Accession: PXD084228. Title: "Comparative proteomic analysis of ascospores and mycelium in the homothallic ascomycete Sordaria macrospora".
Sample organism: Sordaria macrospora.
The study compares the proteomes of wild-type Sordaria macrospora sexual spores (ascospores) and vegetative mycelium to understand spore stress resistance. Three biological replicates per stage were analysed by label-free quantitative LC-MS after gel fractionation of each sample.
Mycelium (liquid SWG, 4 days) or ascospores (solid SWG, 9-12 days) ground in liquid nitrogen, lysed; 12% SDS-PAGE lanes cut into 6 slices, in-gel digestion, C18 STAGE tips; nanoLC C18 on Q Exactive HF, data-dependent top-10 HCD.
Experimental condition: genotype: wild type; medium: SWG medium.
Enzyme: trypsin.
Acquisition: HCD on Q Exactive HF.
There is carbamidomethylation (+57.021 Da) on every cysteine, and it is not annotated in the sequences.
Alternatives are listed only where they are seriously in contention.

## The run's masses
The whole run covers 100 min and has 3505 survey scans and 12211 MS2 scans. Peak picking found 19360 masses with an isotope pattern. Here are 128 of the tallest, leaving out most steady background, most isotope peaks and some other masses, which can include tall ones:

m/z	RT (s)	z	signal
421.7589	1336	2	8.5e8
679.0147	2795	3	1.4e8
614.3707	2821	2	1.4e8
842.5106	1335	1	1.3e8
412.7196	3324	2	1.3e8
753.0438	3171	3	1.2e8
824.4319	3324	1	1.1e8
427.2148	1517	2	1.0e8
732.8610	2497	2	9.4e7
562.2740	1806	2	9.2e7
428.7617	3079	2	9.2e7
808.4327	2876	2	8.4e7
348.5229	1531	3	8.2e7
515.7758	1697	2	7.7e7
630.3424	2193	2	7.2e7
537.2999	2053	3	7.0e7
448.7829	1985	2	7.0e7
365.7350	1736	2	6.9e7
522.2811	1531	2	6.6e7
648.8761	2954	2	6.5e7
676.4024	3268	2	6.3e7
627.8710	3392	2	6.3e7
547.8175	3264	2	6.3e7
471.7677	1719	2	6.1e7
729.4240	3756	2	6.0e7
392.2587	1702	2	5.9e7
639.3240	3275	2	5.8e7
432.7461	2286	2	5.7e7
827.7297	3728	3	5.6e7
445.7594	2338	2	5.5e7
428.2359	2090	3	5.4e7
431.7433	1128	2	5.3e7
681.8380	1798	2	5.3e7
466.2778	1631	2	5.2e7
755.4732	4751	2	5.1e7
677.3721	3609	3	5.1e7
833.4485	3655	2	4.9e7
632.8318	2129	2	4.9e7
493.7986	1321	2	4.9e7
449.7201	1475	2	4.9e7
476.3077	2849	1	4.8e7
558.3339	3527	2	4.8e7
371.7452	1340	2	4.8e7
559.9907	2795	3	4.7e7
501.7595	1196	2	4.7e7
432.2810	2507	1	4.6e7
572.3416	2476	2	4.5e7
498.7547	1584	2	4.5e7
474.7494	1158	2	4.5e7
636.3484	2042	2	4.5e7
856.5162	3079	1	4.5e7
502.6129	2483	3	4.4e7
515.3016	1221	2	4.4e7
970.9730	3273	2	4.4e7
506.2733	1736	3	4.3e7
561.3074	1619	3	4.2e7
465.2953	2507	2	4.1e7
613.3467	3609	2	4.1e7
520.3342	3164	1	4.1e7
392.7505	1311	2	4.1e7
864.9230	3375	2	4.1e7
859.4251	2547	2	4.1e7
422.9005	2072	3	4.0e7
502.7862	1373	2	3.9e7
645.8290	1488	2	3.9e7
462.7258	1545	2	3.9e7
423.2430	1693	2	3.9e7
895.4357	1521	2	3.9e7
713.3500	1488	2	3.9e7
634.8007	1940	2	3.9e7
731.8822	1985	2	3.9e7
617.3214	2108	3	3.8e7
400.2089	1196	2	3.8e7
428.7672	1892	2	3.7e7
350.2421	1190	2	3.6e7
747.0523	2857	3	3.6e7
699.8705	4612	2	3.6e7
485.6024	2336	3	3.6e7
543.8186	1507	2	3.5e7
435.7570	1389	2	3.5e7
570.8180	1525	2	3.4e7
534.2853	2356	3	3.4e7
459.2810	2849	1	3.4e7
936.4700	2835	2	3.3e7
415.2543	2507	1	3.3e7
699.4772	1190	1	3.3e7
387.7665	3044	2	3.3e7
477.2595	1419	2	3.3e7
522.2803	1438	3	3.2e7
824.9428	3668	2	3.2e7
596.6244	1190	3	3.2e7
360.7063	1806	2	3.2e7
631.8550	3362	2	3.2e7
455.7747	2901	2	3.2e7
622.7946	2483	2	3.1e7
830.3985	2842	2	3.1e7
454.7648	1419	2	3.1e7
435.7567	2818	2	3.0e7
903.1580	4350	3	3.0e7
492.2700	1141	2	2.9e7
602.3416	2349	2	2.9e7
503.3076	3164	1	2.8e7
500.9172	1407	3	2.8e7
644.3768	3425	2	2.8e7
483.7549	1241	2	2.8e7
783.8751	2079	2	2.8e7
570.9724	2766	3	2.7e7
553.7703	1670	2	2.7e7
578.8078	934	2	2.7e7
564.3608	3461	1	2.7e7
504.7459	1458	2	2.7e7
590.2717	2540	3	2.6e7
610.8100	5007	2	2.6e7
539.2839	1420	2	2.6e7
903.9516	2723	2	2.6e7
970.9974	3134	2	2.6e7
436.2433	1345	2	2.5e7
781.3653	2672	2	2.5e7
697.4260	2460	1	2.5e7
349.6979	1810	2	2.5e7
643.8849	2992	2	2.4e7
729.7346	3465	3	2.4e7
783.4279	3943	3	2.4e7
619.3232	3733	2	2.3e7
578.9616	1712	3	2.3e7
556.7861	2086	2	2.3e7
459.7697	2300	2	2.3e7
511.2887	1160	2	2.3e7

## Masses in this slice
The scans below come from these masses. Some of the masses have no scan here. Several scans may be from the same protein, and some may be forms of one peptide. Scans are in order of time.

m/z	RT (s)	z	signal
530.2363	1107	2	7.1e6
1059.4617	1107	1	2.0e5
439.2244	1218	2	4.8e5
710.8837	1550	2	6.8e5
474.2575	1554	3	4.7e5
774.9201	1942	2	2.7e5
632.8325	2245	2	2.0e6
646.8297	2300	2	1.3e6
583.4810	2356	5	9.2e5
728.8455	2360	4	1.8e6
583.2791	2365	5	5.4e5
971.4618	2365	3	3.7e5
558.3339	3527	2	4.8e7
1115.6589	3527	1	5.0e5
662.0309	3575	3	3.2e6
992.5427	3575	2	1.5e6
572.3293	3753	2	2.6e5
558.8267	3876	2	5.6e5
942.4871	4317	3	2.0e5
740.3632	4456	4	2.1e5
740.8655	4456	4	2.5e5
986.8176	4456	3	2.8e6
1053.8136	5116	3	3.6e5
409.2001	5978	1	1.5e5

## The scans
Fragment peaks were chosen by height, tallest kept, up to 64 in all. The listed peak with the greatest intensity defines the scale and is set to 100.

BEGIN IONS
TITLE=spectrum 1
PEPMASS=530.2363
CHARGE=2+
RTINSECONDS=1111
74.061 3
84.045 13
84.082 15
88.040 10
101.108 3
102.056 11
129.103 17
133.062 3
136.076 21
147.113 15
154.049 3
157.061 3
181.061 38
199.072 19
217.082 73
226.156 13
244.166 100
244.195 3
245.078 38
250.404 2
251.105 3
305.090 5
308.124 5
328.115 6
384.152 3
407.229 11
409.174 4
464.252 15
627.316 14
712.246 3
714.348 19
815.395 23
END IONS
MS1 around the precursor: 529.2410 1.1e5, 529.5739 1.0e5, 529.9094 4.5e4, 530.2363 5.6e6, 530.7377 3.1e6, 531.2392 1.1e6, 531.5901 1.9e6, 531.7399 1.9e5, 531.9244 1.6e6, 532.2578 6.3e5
Top candidate: DETSYGYPK
Reliability: 99%
Source protein: Guanine nucleotide-binding protein subunit beta-like protein (SMACR_07639, A0A8S9A073)
Fragment annotation: 147.113 is y1 | 244.166 is y2 | 407.229 is y3 | 464.252 is y4 | 627.316 is y5 | 714.348 is y6 | 815.395 is y7 | 245.078 is b2 | 129.103 is y1-H2O | 226.156 is y2-H2O | 328.115 is b3-H2O | 88.040 is a1 | 217.082 is a2 | 251.105 is SY internal | 308.124 is SYG internal | 409.174 is TSYG internal | 74.061 is immonium T | 84.045 is immonium E-H2O | 84.082 is immonium K-NH3 | 101.108 is immonium K | 102.056 is immonium E | 136.076 is immonium Y

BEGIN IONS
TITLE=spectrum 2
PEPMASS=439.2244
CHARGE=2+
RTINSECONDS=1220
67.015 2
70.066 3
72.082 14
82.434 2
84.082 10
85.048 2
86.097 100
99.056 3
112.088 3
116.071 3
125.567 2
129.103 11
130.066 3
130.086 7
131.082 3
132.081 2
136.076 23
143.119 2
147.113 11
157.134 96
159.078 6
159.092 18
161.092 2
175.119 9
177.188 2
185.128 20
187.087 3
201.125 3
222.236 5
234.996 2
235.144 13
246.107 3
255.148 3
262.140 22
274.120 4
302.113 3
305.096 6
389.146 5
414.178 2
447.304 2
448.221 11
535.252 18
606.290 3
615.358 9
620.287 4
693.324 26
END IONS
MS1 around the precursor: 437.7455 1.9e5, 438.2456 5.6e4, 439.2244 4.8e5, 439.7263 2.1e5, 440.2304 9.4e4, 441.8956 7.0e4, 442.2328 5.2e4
Top candidate: ALSASWDK
Reliability: 99%
Source protein: Guanine nucleotide-binding protein subunit beta-like protein (SMACR_07639, A0A8S9A073)
Fragment annotation: 147.113 is y1 | 262.140 is y2 | 448.221 is y3 | 535.252 is y4 | 606.290 is y5 | 693.324 is y6 | 185.128 is b2 | 129.103 is y1-H2O | 130.086 is y1-NH3 | 157.134 is a2 | 131.082 is SA-CO internal | 159.078 is SA internal | 201.125 is LS internal | 274.120 is SW internal | 302.113 is WD internal | 389.146 is SWD internal | 84.082 is immonium K-NH3 | 86.097 is immonium L/I | 159.092 is immonium W

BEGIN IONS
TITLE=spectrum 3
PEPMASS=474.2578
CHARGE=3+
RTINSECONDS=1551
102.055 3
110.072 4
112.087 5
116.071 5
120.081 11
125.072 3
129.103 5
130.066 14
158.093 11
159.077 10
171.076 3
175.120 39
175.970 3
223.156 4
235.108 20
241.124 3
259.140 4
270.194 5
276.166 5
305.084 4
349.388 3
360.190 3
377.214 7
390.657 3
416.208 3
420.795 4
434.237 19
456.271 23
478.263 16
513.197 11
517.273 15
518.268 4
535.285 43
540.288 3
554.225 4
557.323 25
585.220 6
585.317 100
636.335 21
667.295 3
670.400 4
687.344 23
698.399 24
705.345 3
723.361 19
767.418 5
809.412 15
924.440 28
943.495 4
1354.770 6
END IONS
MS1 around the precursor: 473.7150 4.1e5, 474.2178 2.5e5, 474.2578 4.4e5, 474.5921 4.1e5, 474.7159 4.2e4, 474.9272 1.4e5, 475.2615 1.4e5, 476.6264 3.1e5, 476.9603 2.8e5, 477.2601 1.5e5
Top candidate: RLWELSTGTTTR
Reliability: 99%
Source protein: Guanine nucleotide-binding protein subunit beta-like protein (SMACR_07639, A0A8S9A073)
Fragment annotation: 175.120 is y1 | 276.166 is y2 | 377.214 is y3 | 478.263 is y4 | 535.285 is y5 | 636.335 is y6 | 723.361 is y7 | 270.194 is b2 | 456.271 is b3 | 585.317 is b4 | 698.399 is b5 | 943.495 is b8 | 158.093 is y1-NH3 | 259.140 is y2-NH3 | 360.190 is y3-NH3 | 517.273 is y5-H2O | 705.345 is y7-H2O | 767.418 is b6-H2O | 557.323 is a4 | 670.400 is a5 | 159.077 is TG internal | 102.055 is immonium E | 112.087 is immonium R-NH3

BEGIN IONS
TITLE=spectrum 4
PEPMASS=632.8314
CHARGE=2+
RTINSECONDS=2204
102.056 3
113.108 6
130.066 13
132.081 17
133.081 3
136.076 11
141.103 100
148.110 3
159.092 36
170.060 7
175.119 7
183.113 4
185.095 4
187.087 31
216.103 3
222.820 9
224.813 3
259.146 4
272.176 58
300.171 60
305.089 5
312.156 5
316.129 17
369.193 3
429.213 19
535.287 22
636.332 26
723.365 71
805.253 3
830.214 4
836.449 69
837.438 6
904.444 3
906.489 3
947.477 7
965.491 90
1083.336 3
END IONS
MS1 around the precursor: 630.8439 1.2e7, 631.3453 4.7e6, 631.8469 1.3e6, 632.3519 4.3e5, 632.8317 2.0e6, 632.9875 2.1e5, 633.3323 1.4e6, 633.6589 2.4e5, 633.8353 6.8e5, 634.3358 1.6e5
Compared with scan 3, the neutral mass is about 156.10 Da lighter. The peaks in common include that scan's y1, y5, y6 and y7. Shifted by that mass: scan 3's b3 to 300.171 (b2 here), b4 to 429.213 (b3 here).
Top candidate: LWELSTGTTTR
Reliability: 99%
Source protein: Guanine nucleotide-binding protein subunit beta-like protein (SMACR_07639, A0A8S9A073)
Fragment annotation: 175.119 is y1 | 535.287 is y5 | 636.332 is y6 | 723.365 is y7 | 836.449 is y8 | 965.491 is y9 | 300.171 is b2 | 429.213 is b3 | 947.477 is y9-H2O | 272.176 is a2 | 316.129 is WE internal | 102.056 is immonium E | 159.092 is immonium W

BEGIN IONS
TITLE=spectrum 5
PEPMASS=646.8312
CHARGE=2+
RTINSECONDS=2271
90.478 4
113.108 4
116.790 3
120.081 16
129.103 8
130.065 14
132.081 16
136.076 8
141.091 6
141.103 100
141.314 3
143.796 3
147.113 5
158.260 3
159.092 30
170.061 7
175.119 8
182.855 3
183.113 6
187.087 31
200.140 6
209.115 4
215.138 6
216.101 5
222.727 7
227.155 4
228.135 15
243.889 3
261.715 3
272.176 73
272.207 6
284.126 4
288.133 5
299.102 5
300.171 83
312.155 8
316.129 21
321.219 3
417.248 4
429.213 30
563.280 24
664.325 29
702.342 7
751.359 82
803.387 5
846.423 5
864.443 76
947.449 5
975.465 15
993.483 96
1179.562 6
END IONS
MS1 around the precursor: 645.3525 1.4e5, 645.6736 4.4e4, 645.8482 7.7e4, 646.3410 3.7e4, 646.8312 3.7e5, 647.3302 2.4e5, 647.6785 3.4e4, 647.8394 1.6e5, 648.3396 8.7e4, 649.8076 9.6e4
Top candidate: LWELSTGT[Formyl]TTR
Reliability: 30%
Not ruled out: LWELSTGTT[Formyl]TR (confidence 30%); LWELSTGTTT[Formyl]R (confidence 30%)
The doubt is over which residue is modified.
Source protein: Guanine nucleotide-binding protein subunit beta-like protein (SMACR_07639, A0A8S9A073)
Fragment annotation (best match): 175.119 is y1 | 563.280 is y5 | 664.325 is y6 | 751.359 is y7 | 864.443 is y8 | 993.483 is y9 | 1179.562 is y10 | 300.171 is b2 | 429.213 is b3 | 846.423 is y8-H2O | 975.465 is y9-H2O | 272.176 is a2 | 288.133 is WE-CO internal | 316.129 is WE internal | 159.092 is immonium W

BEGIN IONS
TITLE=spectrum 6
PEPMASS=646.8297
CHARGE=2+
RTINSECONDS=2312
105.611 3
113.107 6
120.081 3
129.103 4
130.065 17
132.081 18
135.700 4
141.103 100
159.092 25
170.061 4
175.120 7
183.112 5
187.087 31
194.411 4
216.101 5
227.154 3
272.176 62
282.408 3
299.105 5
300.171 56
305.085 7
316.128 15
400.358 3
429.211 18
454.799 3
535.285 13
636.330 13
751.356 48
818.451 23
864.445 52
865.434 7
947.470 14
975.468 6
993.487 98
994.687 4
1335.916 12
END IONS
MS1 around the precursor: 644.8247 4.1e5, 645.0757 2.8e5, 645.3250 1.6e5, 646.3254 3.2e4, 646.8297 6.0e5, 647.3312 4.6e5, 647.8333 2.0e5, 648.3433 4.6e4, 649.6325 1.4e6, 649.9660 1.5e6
Relative to scan 4, this peptide measures about 28.00 Da heavier. Recurring here: scan 4's b2, b3, y1, y5 and y6. Moved by the same mass: scan 4's y7 to 751.356, y8 to 864.445, y9 to 993.487.
Top candidate: LWELS[Formyl]TGTTTR
Reliability: 90%
Source protein: Guanine nucleotide-binding protein subunit beta-like protein (SMACR_07639, A0A8S9A073)
Fragment annotation: 175.120 is y1 | 535.285 is y5 | 636.330 is y6 | 751.356 is y7 | 864.445 is y8 | 993.487 is y9 | 300.171 is b2 | 429.211 is b3 | 975.468 is y9-H2O | 272.176 is a2 | 316.128 is WE internal | 159.092 is immonium W

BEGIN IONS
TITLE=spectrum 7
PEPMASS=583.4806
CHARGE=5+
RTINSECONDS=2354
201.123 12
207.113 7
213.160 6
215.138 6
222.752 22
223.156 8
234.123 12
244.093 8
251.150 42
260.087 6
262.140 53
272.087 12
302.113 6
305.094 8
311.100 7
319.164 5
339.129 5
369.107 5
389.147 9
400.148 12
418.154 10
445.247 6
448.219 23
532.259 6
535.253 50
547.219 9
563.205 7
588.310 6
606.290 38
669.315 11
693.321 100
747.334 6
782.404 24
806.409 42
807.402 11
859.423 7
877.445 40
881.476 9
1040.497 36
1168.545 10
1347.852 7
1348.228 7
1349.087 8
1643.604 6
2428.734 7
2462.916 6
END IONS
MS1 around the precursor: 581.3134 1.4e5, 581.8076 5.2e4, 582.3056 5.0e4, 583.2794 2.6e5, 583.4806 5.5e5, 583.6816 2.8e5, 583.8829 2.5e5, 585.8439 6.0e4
Top candidate: LHGHSHIVSDCVISSDGAYALSASWDK selected as M+1
Reliability: 99%
Source protein: Guanine nucleotide-binding protein subunit beta-like protein (SMACR_07639, A0A8S9A073)
Fragment annotation: 262.140 is y2 | 448.219 is y3 | 535.253 is y4 | 606.290 is y5 | 693.321 is y6 | 806.409 is y7 | 877.445 is y8 | 1040.497 is y9 | 1168.545 is y11 | 251.150 is b2 | 532.259 is b5 | 669.315 is b6 | 782.404 is b7 | 881.476 is b8 | 859.423 is y8-H2O | 223.156 is a2 | 201.123 is IS internal | 213.160 is IV internal | 244.093 is DGA internal | 260.087 is SDG internal | 302.113 is WD internal | 389.147 is SWD internal

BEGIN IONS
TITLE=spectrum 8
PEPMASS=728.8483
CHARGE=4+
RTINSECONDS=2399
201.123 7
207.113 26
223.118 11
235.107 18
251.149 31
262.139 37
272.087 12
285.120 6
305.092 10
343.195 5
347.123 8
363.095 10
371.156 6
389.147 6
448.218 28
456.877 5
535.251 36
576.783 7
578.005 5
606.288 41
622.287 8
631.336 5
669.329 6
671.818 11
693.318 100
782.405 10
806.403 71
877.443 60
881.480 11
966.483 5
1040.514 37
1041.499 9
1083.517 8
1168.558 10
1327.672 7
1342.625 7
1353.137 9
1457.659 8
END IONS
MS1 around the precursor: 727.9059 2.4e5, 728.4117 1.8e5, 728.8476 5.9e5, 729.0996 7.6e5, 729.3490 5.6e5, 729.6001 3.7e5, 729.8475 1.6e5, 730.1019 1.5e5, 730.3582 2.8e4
Against scan 2, this peptide measures about 2034.93 Da heavier. The peaks in common include that scan's y2, y3, y4, y5 and y6.
Top candidate: LHGHSHIVSDCVISSDGAYALSASWDK
Reliability: 99%
Source protein: Guanine nucleotide-binding protein subunit beta-like protein (SMACR_07639, A0A8S9A073)
Fragment annotation: 262.139 is y2 | 448.218 is y3 | 535.251 is y4 | 606.288 is y5 | 693.318 is y6 | 806.403 is y7 | 877.443 is y8 | 1040.514 is y9 | 1168.558 is y11 | 1457.659 is y14 | 251.149 is b2 | 223.118 is b4++ | 669.329 is b6 | 782.405 is b7 | 881.480 is b8 | 1083.517 is b10 | 622.287 is b11++ | 1342.625 is b12 | 671.818 is b12++ | 201.123 is IS internal | 207.113 is AY-CO internal | 235.107 is AY internal | 343.195 is ALSA internal | 363.095 is SDC internal | 389.147 is SWD internal

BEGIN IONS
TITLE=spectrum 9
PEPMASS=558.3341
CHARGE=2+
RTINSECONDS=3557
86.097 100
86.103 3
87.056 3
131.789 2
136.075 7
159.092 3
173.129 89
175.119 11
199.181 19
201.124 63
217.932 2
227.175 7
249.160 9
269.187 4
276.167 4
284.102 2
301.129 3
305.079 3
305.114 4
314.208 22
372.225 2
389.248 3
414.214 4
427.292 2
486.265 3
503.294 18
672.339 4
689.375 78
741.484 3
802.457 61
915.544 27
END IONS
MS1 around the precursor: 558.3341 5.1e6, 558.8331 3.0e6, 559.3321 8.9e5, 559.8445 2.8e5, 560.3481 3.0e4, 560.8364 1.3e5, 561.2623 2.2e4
Top candidate: SLIIWNLTR
Reliability: 99%
Source protein: Guanine nucleotide-binding protein subunit beta-like protein (SMACR_07639, A0A8S9A073)
Fragment annotation: 175.119 is y1 | 276.167 is y2 | 389.248 is y3 | 503.294 is y4 | 689.375 is y5 | 802.457 is y6 | 915.544 is y7 | 201.124 is b2 | 314.208 is b3 | 427.292 is b4 | 372.225 is y3-NH3 | 486.265 is y4-NH3 | 173.129 is a2 | 199.181 is LI-CO internal | 227.175 is LI internal | 301.129 is WN internal | 414.214 is IWN internal | 86.097 is immonium L/I | 87.056 is immonium N | 159.092 is immonium W

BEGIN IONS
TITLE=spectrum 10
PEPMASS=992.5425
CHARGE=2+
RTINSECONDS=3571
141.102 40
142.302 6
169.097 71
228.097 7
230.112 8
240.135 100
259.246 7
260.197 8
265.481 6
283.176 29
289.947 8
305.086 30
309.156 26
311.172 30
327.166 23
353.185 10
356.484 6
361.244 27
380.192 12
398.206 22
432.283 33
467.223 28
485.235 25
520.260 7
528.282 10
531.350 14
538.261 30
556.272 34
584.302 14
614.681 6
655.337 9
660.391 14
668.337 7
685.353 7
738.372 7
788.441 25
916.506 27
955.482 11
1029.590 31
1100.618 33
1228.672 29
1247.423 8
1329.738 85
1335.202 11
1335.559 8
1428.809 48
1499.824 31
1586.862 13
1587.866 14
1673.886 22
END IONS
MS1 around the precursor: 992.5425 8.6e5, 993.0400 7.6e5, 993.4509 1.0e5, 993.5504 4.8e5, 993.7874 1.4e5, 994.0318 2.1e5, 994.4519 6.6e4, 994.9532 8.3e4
Top candidate: APAASSAVTQALQQEVATLK
Reliability: 99%
Source protein: EB1 C-terminal domain-containing protein (SMACR_06655, A0A8S8ZU95)
Fragment annotation: 260.197 is y2 | 361.244 is y3 | 432.283 is y4 | 531.350 is y5 | 660.391 is y6 | 788.441 is y7 | 916.506 is y8 | 1029.590 is y9 | 1100.618 is y10 | 1228.672 is y11 | 1329.738 is y12 | 1428.809 is y13 | 1499.824 is y14 | 1586.862 is y15 | 1673.886 is y16 | 169.097 is b2 | 240.135 is b3 | 311.172 is b4 | 398.206 is b5 | 485.235 is b6 | 556.272 is b7 | 655.337 is b8 | 955.482 is b11 | 380.192 is b5-H2O | 467.223 is b6-H2O | 538.261 is b7-H2O | 738.372 is b9-H2O | 141.102 is a2 | 283.176 is a4 | 230.112 is TQ internal | 327.166 is PAAS internal | 1587.866 is y15 isotope

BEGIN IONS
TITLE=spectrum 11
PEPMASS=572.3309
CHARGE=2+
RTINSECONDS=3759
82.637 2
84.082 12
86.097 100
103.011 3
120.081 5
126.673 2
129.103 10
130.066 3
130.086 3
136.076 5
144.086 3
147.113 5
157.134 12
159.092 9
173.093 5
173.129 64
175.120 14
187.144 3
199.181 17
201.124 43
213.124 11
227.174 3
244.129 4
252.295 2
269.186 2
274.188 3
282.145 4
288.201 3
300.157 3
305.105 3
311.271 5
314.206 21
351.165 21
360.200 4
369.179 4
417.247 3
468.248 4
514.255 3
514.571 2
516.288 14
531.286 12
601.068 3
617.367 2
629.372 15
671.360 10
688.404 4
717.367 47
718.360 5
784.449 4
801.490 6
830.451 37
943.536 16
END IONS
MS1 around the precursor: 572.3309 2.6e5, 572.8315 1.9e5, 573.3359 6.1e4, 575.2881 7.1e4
Against scan 9, the neutral mass is about 27.99 Da heavier. Shared peaks include scan 9's b2, b3 and y1. Shifted by that mass: scan 9's y3 to 417.247, y4 to 531.286, y5 to 717.367, y6 to 830.451, y7 to 943.536.
Top candidate: SLIIWNLT[Formyl]R
Reliability: 85%
Source protein: Guanine nucleotide-binding protein subunit beta-like protein (SMACR_07639, A0A8S9A073)
Fragment annotation: 175.120 is y1 | 417.247 is y3 | 531.286 is y4 | 717.367 is y5 | 830.451 is y6 | 943.536 is y7 | 201.124 is b2 | 314.206 is b3 | 514.255 is y4-NH3 | 173.129 is a2 | 199.181 is LI-CO internal | 227.174 is LI internal | 86.097 is immonium L/I | 159.092 is immonium W

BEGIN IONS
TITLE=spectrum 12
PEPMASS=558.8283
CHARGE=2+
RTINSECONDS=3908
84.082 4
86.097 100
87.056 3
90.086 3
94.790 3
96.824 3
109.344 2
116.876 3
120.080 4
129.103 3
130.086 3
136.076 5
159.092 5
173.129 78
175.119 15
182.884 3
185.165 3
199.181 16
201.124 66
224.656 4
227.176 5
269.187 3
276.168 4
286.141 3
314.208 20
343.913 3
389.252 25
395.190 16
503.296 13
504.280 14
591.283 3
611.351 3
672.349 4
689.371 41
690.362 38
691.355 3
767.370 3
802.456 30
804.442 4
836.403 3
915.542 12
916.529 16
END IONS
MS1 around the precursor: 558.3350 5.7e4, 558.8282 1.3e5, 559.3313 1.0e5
Top candidate: SLIIWNLTR selected as M+1
Reliability: 70%
Not ruled out: SLIIWN[Deamidated]LTR (confidence 20%)
Deamidation and a 13C precursor both add about 1 Da.
Source protein: Guanine nucleotide-binding protein subunit beta-like protein (SMACR_07639, A0A8S9A073)
Fragment annotation (best match): 175.119 is y1 | 276.168 is y2 | 389.252 is y3 | 503.296 is y4 | 689.371 is y5 | 802.456 is y6 | 915.542 is y7 | 201.124 is b2 | 314.208 is b3 | 672.349 is y5-NH3 | 173.129 is a2 | 199.181 is LI-CO internal | 227.176 is LI internal | 86.097 is immonium L/I | 87.056 is immonium N | 159.092 is immonium W

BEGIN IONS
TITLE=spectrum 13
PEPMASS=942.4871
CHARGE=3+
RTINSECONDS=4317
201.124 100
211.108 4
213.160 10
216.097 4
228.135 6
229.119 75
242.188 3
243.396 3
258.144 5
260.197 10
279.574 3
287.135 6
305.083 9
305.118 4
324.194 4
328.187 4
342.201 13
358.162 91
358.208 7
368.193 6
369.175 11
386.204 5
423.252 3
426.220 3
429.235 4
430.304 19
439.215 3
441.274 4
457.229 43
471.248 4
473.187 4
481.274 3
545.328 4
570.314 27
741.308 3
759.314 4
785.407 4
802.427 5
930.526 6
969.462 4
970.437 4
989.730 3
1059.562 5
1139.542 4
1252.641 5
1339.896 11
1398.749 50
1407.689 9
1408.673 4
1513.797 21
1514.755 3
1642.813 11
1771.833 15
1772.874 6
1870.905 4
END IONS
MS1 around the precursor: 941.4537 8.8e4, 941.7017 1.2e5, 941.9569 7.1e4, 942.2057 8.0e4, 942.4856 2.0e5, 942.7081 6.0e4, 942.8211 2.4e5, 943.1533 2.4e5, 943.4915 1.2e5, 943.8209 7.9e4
Top candidate: DIEVLVQSAVEEDPELEKQEDGLIK
Reliability: 99%
Source protein: EB1 C-terminal domain-containing protein (SMACR_06655, A0A8S8ZU95)
Fragment annotation: 260.197 is y2 | 430.304 is y4 | 545.328 is y5 | 802.427 is y7 | 930.526 is y8 | 1059.562 is y9 | 1398.749 is y12 | 1642.813 is y14 | 1771.833 is y15 | 1870.905 is y16 | 229.119 is b2 | 358.162 is b3 | 457.229 is b4 | 570.314 is b5 | 242.188 is y2-H2O | 785.407 is y7-NH3 | 211.108 is b2-H2O | 439.215 is b4-H2O | 201.124 is a2 | 429.235 is a4 | 213.160 is VL internal | 216.097 is QS internal | 228.135 is VQ internal | 258.144 is EK internal | 287.135 is QSA internal | 324.194 is IEV-H2O internal | 342.201 is IEV internal | 368.193 is EKQ-H2O internal | 386.204 is EKQ internal | 441.274 is EVLV internal | 473.187 is VEED internal

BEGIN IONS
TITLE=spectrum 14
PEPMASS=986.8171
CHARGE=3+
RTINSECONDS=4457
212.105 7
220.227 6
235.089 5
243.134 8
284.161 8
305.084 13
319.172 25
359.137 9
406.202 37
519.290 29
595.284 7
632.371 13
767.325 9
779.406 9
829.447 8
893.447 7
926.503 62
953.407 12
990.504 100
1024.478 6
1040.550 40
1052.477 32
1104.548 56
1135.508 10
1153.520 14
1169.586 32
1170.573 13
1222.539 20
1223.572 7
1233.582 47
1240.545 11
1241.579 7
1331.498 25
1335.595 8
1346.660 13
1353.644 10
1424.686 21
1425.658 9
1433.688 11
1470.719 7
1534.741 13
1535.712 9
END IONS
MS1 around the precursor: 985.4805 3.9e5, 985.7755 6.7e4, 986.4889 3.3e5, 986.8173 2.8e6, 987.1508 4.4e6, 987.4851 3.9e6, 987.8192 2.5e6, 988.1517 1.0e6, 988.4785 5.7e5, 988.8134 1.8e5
Top candidate: GTLEGHN[Deamidated]GWVTSLATSLENPNM[Oxidation]LLSGSR
Reliability: 95%
Source protein: Guanine nucleotide-binding protein subunit beta-like protein (SMACR_07639, A0A8S9A073)
Fragment annotation: 319.172 is y3 | 406.202 is y4 | 519.290 is y5 | 632.371 is y6 | 779.406 is y7 | 893.447 is y8 | 990.504 is y9 | 1104.548 is y10 | 1233.582 is y11 | 1346.660 is y12 | 1433.688 is y13 | 1534.741 is y14 | 595.284 is b6 | 767.325 is b8 | 953.407 is b9 | 1052.477 is b10 | 1153.520 is b11 | 1240.545 is b12 | 1353.644 is b13 | 1424.686 is b14 | 829.447 is y8-CH4SO | 926.503 is y9-CH4SO | 1040.550 is y10-CH4SO | 1169.586 is y11-CH4SO | 1135.508 is b11-H2O | 1222.539 is b12-H2O | 1024.478 is b20-H2O++ | 243.134 is LE internal | 359.137 is PNM[Oxidation] internal

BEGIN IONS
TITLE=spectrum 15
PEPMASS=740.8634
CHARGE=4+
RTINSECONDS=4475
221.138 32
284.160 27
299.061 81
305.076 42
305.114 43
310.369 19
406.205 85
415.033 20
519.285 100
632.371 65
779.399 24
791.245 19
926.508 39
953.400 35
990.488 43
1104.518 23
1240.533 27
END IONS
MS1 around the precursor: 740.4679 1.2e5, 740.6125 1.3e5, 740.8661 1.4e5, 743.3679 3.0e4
Top candidate: GTLEGHN[Deamidated]GWVTSLATSLENPNM[Oxidation]LLSGSR selected as M+2
Reliability: 60%
Source protein: Guanine nucleotide-binding protein subunit beta-like protein (SMACR_07639, A0A8S9A073), if the peptide is right
Fragment annotation: 406.205 is y4 | 519.285 is y5 | 632.371 is y6 | 779.399 is y7 | 990.488 is y9 | 1104.518 is y10 | 953.400 is b9 | 1240.533 is b12

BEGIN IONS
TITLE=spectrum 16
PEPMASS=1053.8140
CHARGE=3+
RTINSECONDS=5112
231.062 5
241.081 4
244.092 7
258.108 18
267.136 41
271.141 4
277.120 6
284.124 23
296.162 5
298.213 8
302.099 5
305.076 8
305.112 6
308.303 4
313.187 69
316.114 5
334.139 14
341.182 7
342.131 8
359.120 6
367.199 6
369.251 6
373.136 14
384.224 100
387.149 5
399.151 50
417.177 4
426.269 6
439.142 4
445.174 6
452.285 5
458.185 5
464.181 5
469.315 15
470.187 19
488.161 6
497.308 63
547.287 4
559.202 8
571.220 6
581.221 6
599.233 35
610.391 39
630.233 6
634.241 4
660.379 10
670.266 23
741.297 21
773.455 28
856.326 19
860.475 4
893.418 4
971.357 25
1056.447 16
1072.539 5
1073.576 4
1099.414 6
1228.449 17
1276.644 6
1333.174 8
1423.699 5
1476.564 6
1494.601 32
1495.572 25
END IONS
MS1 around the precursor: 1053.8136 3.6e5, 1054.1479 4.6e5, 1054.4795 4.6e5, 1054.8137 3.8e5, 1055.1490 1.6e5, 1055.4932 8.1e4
Top candidate: AIQAILYSTEEGFEIPDADAEAADDQETF
Reliability: 90%
Source protein: EB1 C-terminal domain-containing protein (SMACR_06655, A0A8S8ZU95)
Fragment annotation: 267.136 is y2 | 1494.601 is y14 | 313.187 is b3 | 384.224 is b4 | 497.308 is b5 | 610.391 is b6 | 773.455 is b7 | 1276.644 is b12 | 1423.699 is b13 | 1476.564 is y14-H2O | 296.162 is b3-NH3 | 367.199 is b4-NH3 | 469.315 is a5 | 231.062 is DD internal | 244.092 is DQ internal | 258.108 is QE internal | 277.120 is FE internal | 284.124 is PDA internal | 298.213 is AIL internal | 302.099 is DAD internal | 316.114 is EEG internal | 334.139 is EGF internal | 359.120 is DDQ internal | 373.136 is DQE internal | 387.149 is ADAE internal | 399.151 is PDAD internal | 426.269 is IQAI internal | 470.187 is PDADA internal | 488.161 is DDQE internal | 599.233 is PDADAE internal

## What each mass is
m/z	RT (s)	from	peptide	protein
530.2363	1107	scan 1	DETSYGYPK	Guanine nucleotide-binding protein subunit beta-like protein (A0A8S9A073)
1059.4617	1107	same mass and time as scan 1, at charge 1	DETSYGYPK	Guanine nucleotide-binding protein subunit beta-like protein (A0A8S9A073)
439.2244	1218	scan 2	ALSASWDK	Guanine nucleotide-binding protein subunit beta-like protein (A0A8S9A073)
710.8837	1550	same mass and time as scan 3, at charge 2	RLWELSTGTTTR	Guanine nucleotide-binding protein subunit beta-like protein (A0A8S9A073)
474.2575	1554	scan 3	RLWELSTGTTTR	Guanine nucleotide-binding protein subunit beta-like protein (A0A8S9A073)
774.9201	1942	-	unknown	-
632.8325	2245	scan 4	LWELSTGTTTR	Guanine nucleotide-binding protein subunit beta-like protein (A0A8S9A073)
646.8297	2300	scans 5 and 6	LWELS[Formyl]TGTTTR	Guanine nucleotide-binding protein subunit beta-like protein (A0A8S9A073)
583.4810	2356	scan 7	LHGHSHIVSDCVISSDGAYALSASWDK selected as M+1	Guanine nucleotide-binding protein subunit beta-like protein (A0A8S9A073)
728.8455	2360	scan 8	LHGHSHIVSDCVISSDGAYALSASWDK	Guanine nucleotide-binding protein subunit beta-like protein (A0A8S9A073)
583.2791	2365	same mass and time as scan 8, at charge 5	LHGHSHIVSDCVISSDGAYALSASWDK	Guanine nucleotide-binding protein subunit beta-like protein (A0A8S9A073)
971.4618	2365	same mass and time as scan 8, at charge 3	LHGHSHIVSDCVISSDGAYALSASWDK	Guanine nucleotide-binding protein subunit beta-like protein (A0A8S9A073)
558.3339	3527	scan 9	SLIIWNLTR	Guanine nucleotide-binding protein subunit beta-like protein (A0A8S9A073)
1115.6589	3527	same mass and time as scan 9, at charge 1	SLIIWNLTR	Guanine nucleotide-binding protein subunit beta-like protein (A0A8S9A073)
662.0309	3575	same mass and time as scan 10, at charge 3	APAASSAVTQALQQEVATLK	EB1 C-terminal domain-containing protein (A0A8S8ZU95)
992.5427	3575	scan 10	APAASSAVTQALQQEVATLK	EB1 C-terminal domain-containing protein (A0A8S8ZU95)
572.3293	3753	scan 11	SLIIWNLT[Formyl]R	Guanine nucleotide-binding protein subunit beta-like protein (A0A8S9A073)
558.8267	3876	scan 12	SLIIWNLTR selected as M+1 (uncertain)	Guanine nucleotide-binding protein subunit beta-like protein (A0A8S9A073)
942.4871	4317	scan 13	DIEVLVQSAVEEDPELEKQEDGLIK	EB1 C-terminal domain-containing protein (A0A8S8ZU95)
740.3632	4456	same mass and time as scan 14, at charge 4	GTLEGHN[Deamidated]GWVTSLATSLENPNM[Oxidation]LLSGSR	Guanine nucleotide-binding protein subunit beta-like protein (A0A8S9A073)
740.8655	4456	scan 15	GTLEGHN[Deamidated]GWVTSLATSLENPNM[Oxidation]LLSGSR selected as M+2 (uncertain)	Guanine nucleotide-binding protein subunit beta-like protein (A0A8S9A073), if the peptide is right
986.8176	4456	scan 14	GTLEGHN[Deamidated]GWVTSLATSLENPNM[Oxidation]LLSGSR	Guanine nucleotide-binding protein subunit beta-like protein (A0A8S9A073)
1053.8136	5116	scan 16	AIQAILYSTEEGFEIPDADAEAADDQETF	EB1 C-terminal domain-containing protein (A0A8S8ZU95)
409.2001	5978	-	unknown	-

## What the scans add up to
- Scans 1, 2, 3, 4, 5, 6, 7, 8, 9, 11, 12 and 14: 7 peptides of Guanine nucleotide-binding protein subunit beta-like protein (SMACR_07639, A0A8S9A073). These scans cover residues 9-36, 39-56, 59-85 and 88-99 of its 316 residues. Scan 15 may belong here too.
- Scans 10, 13 and 16: 3 peptides of EB1 C-terminal domain-containing protein (SMACR_06655, A0A8S8ZU95). These scans cover residues 113-132 and 151-204 of its 204 residues.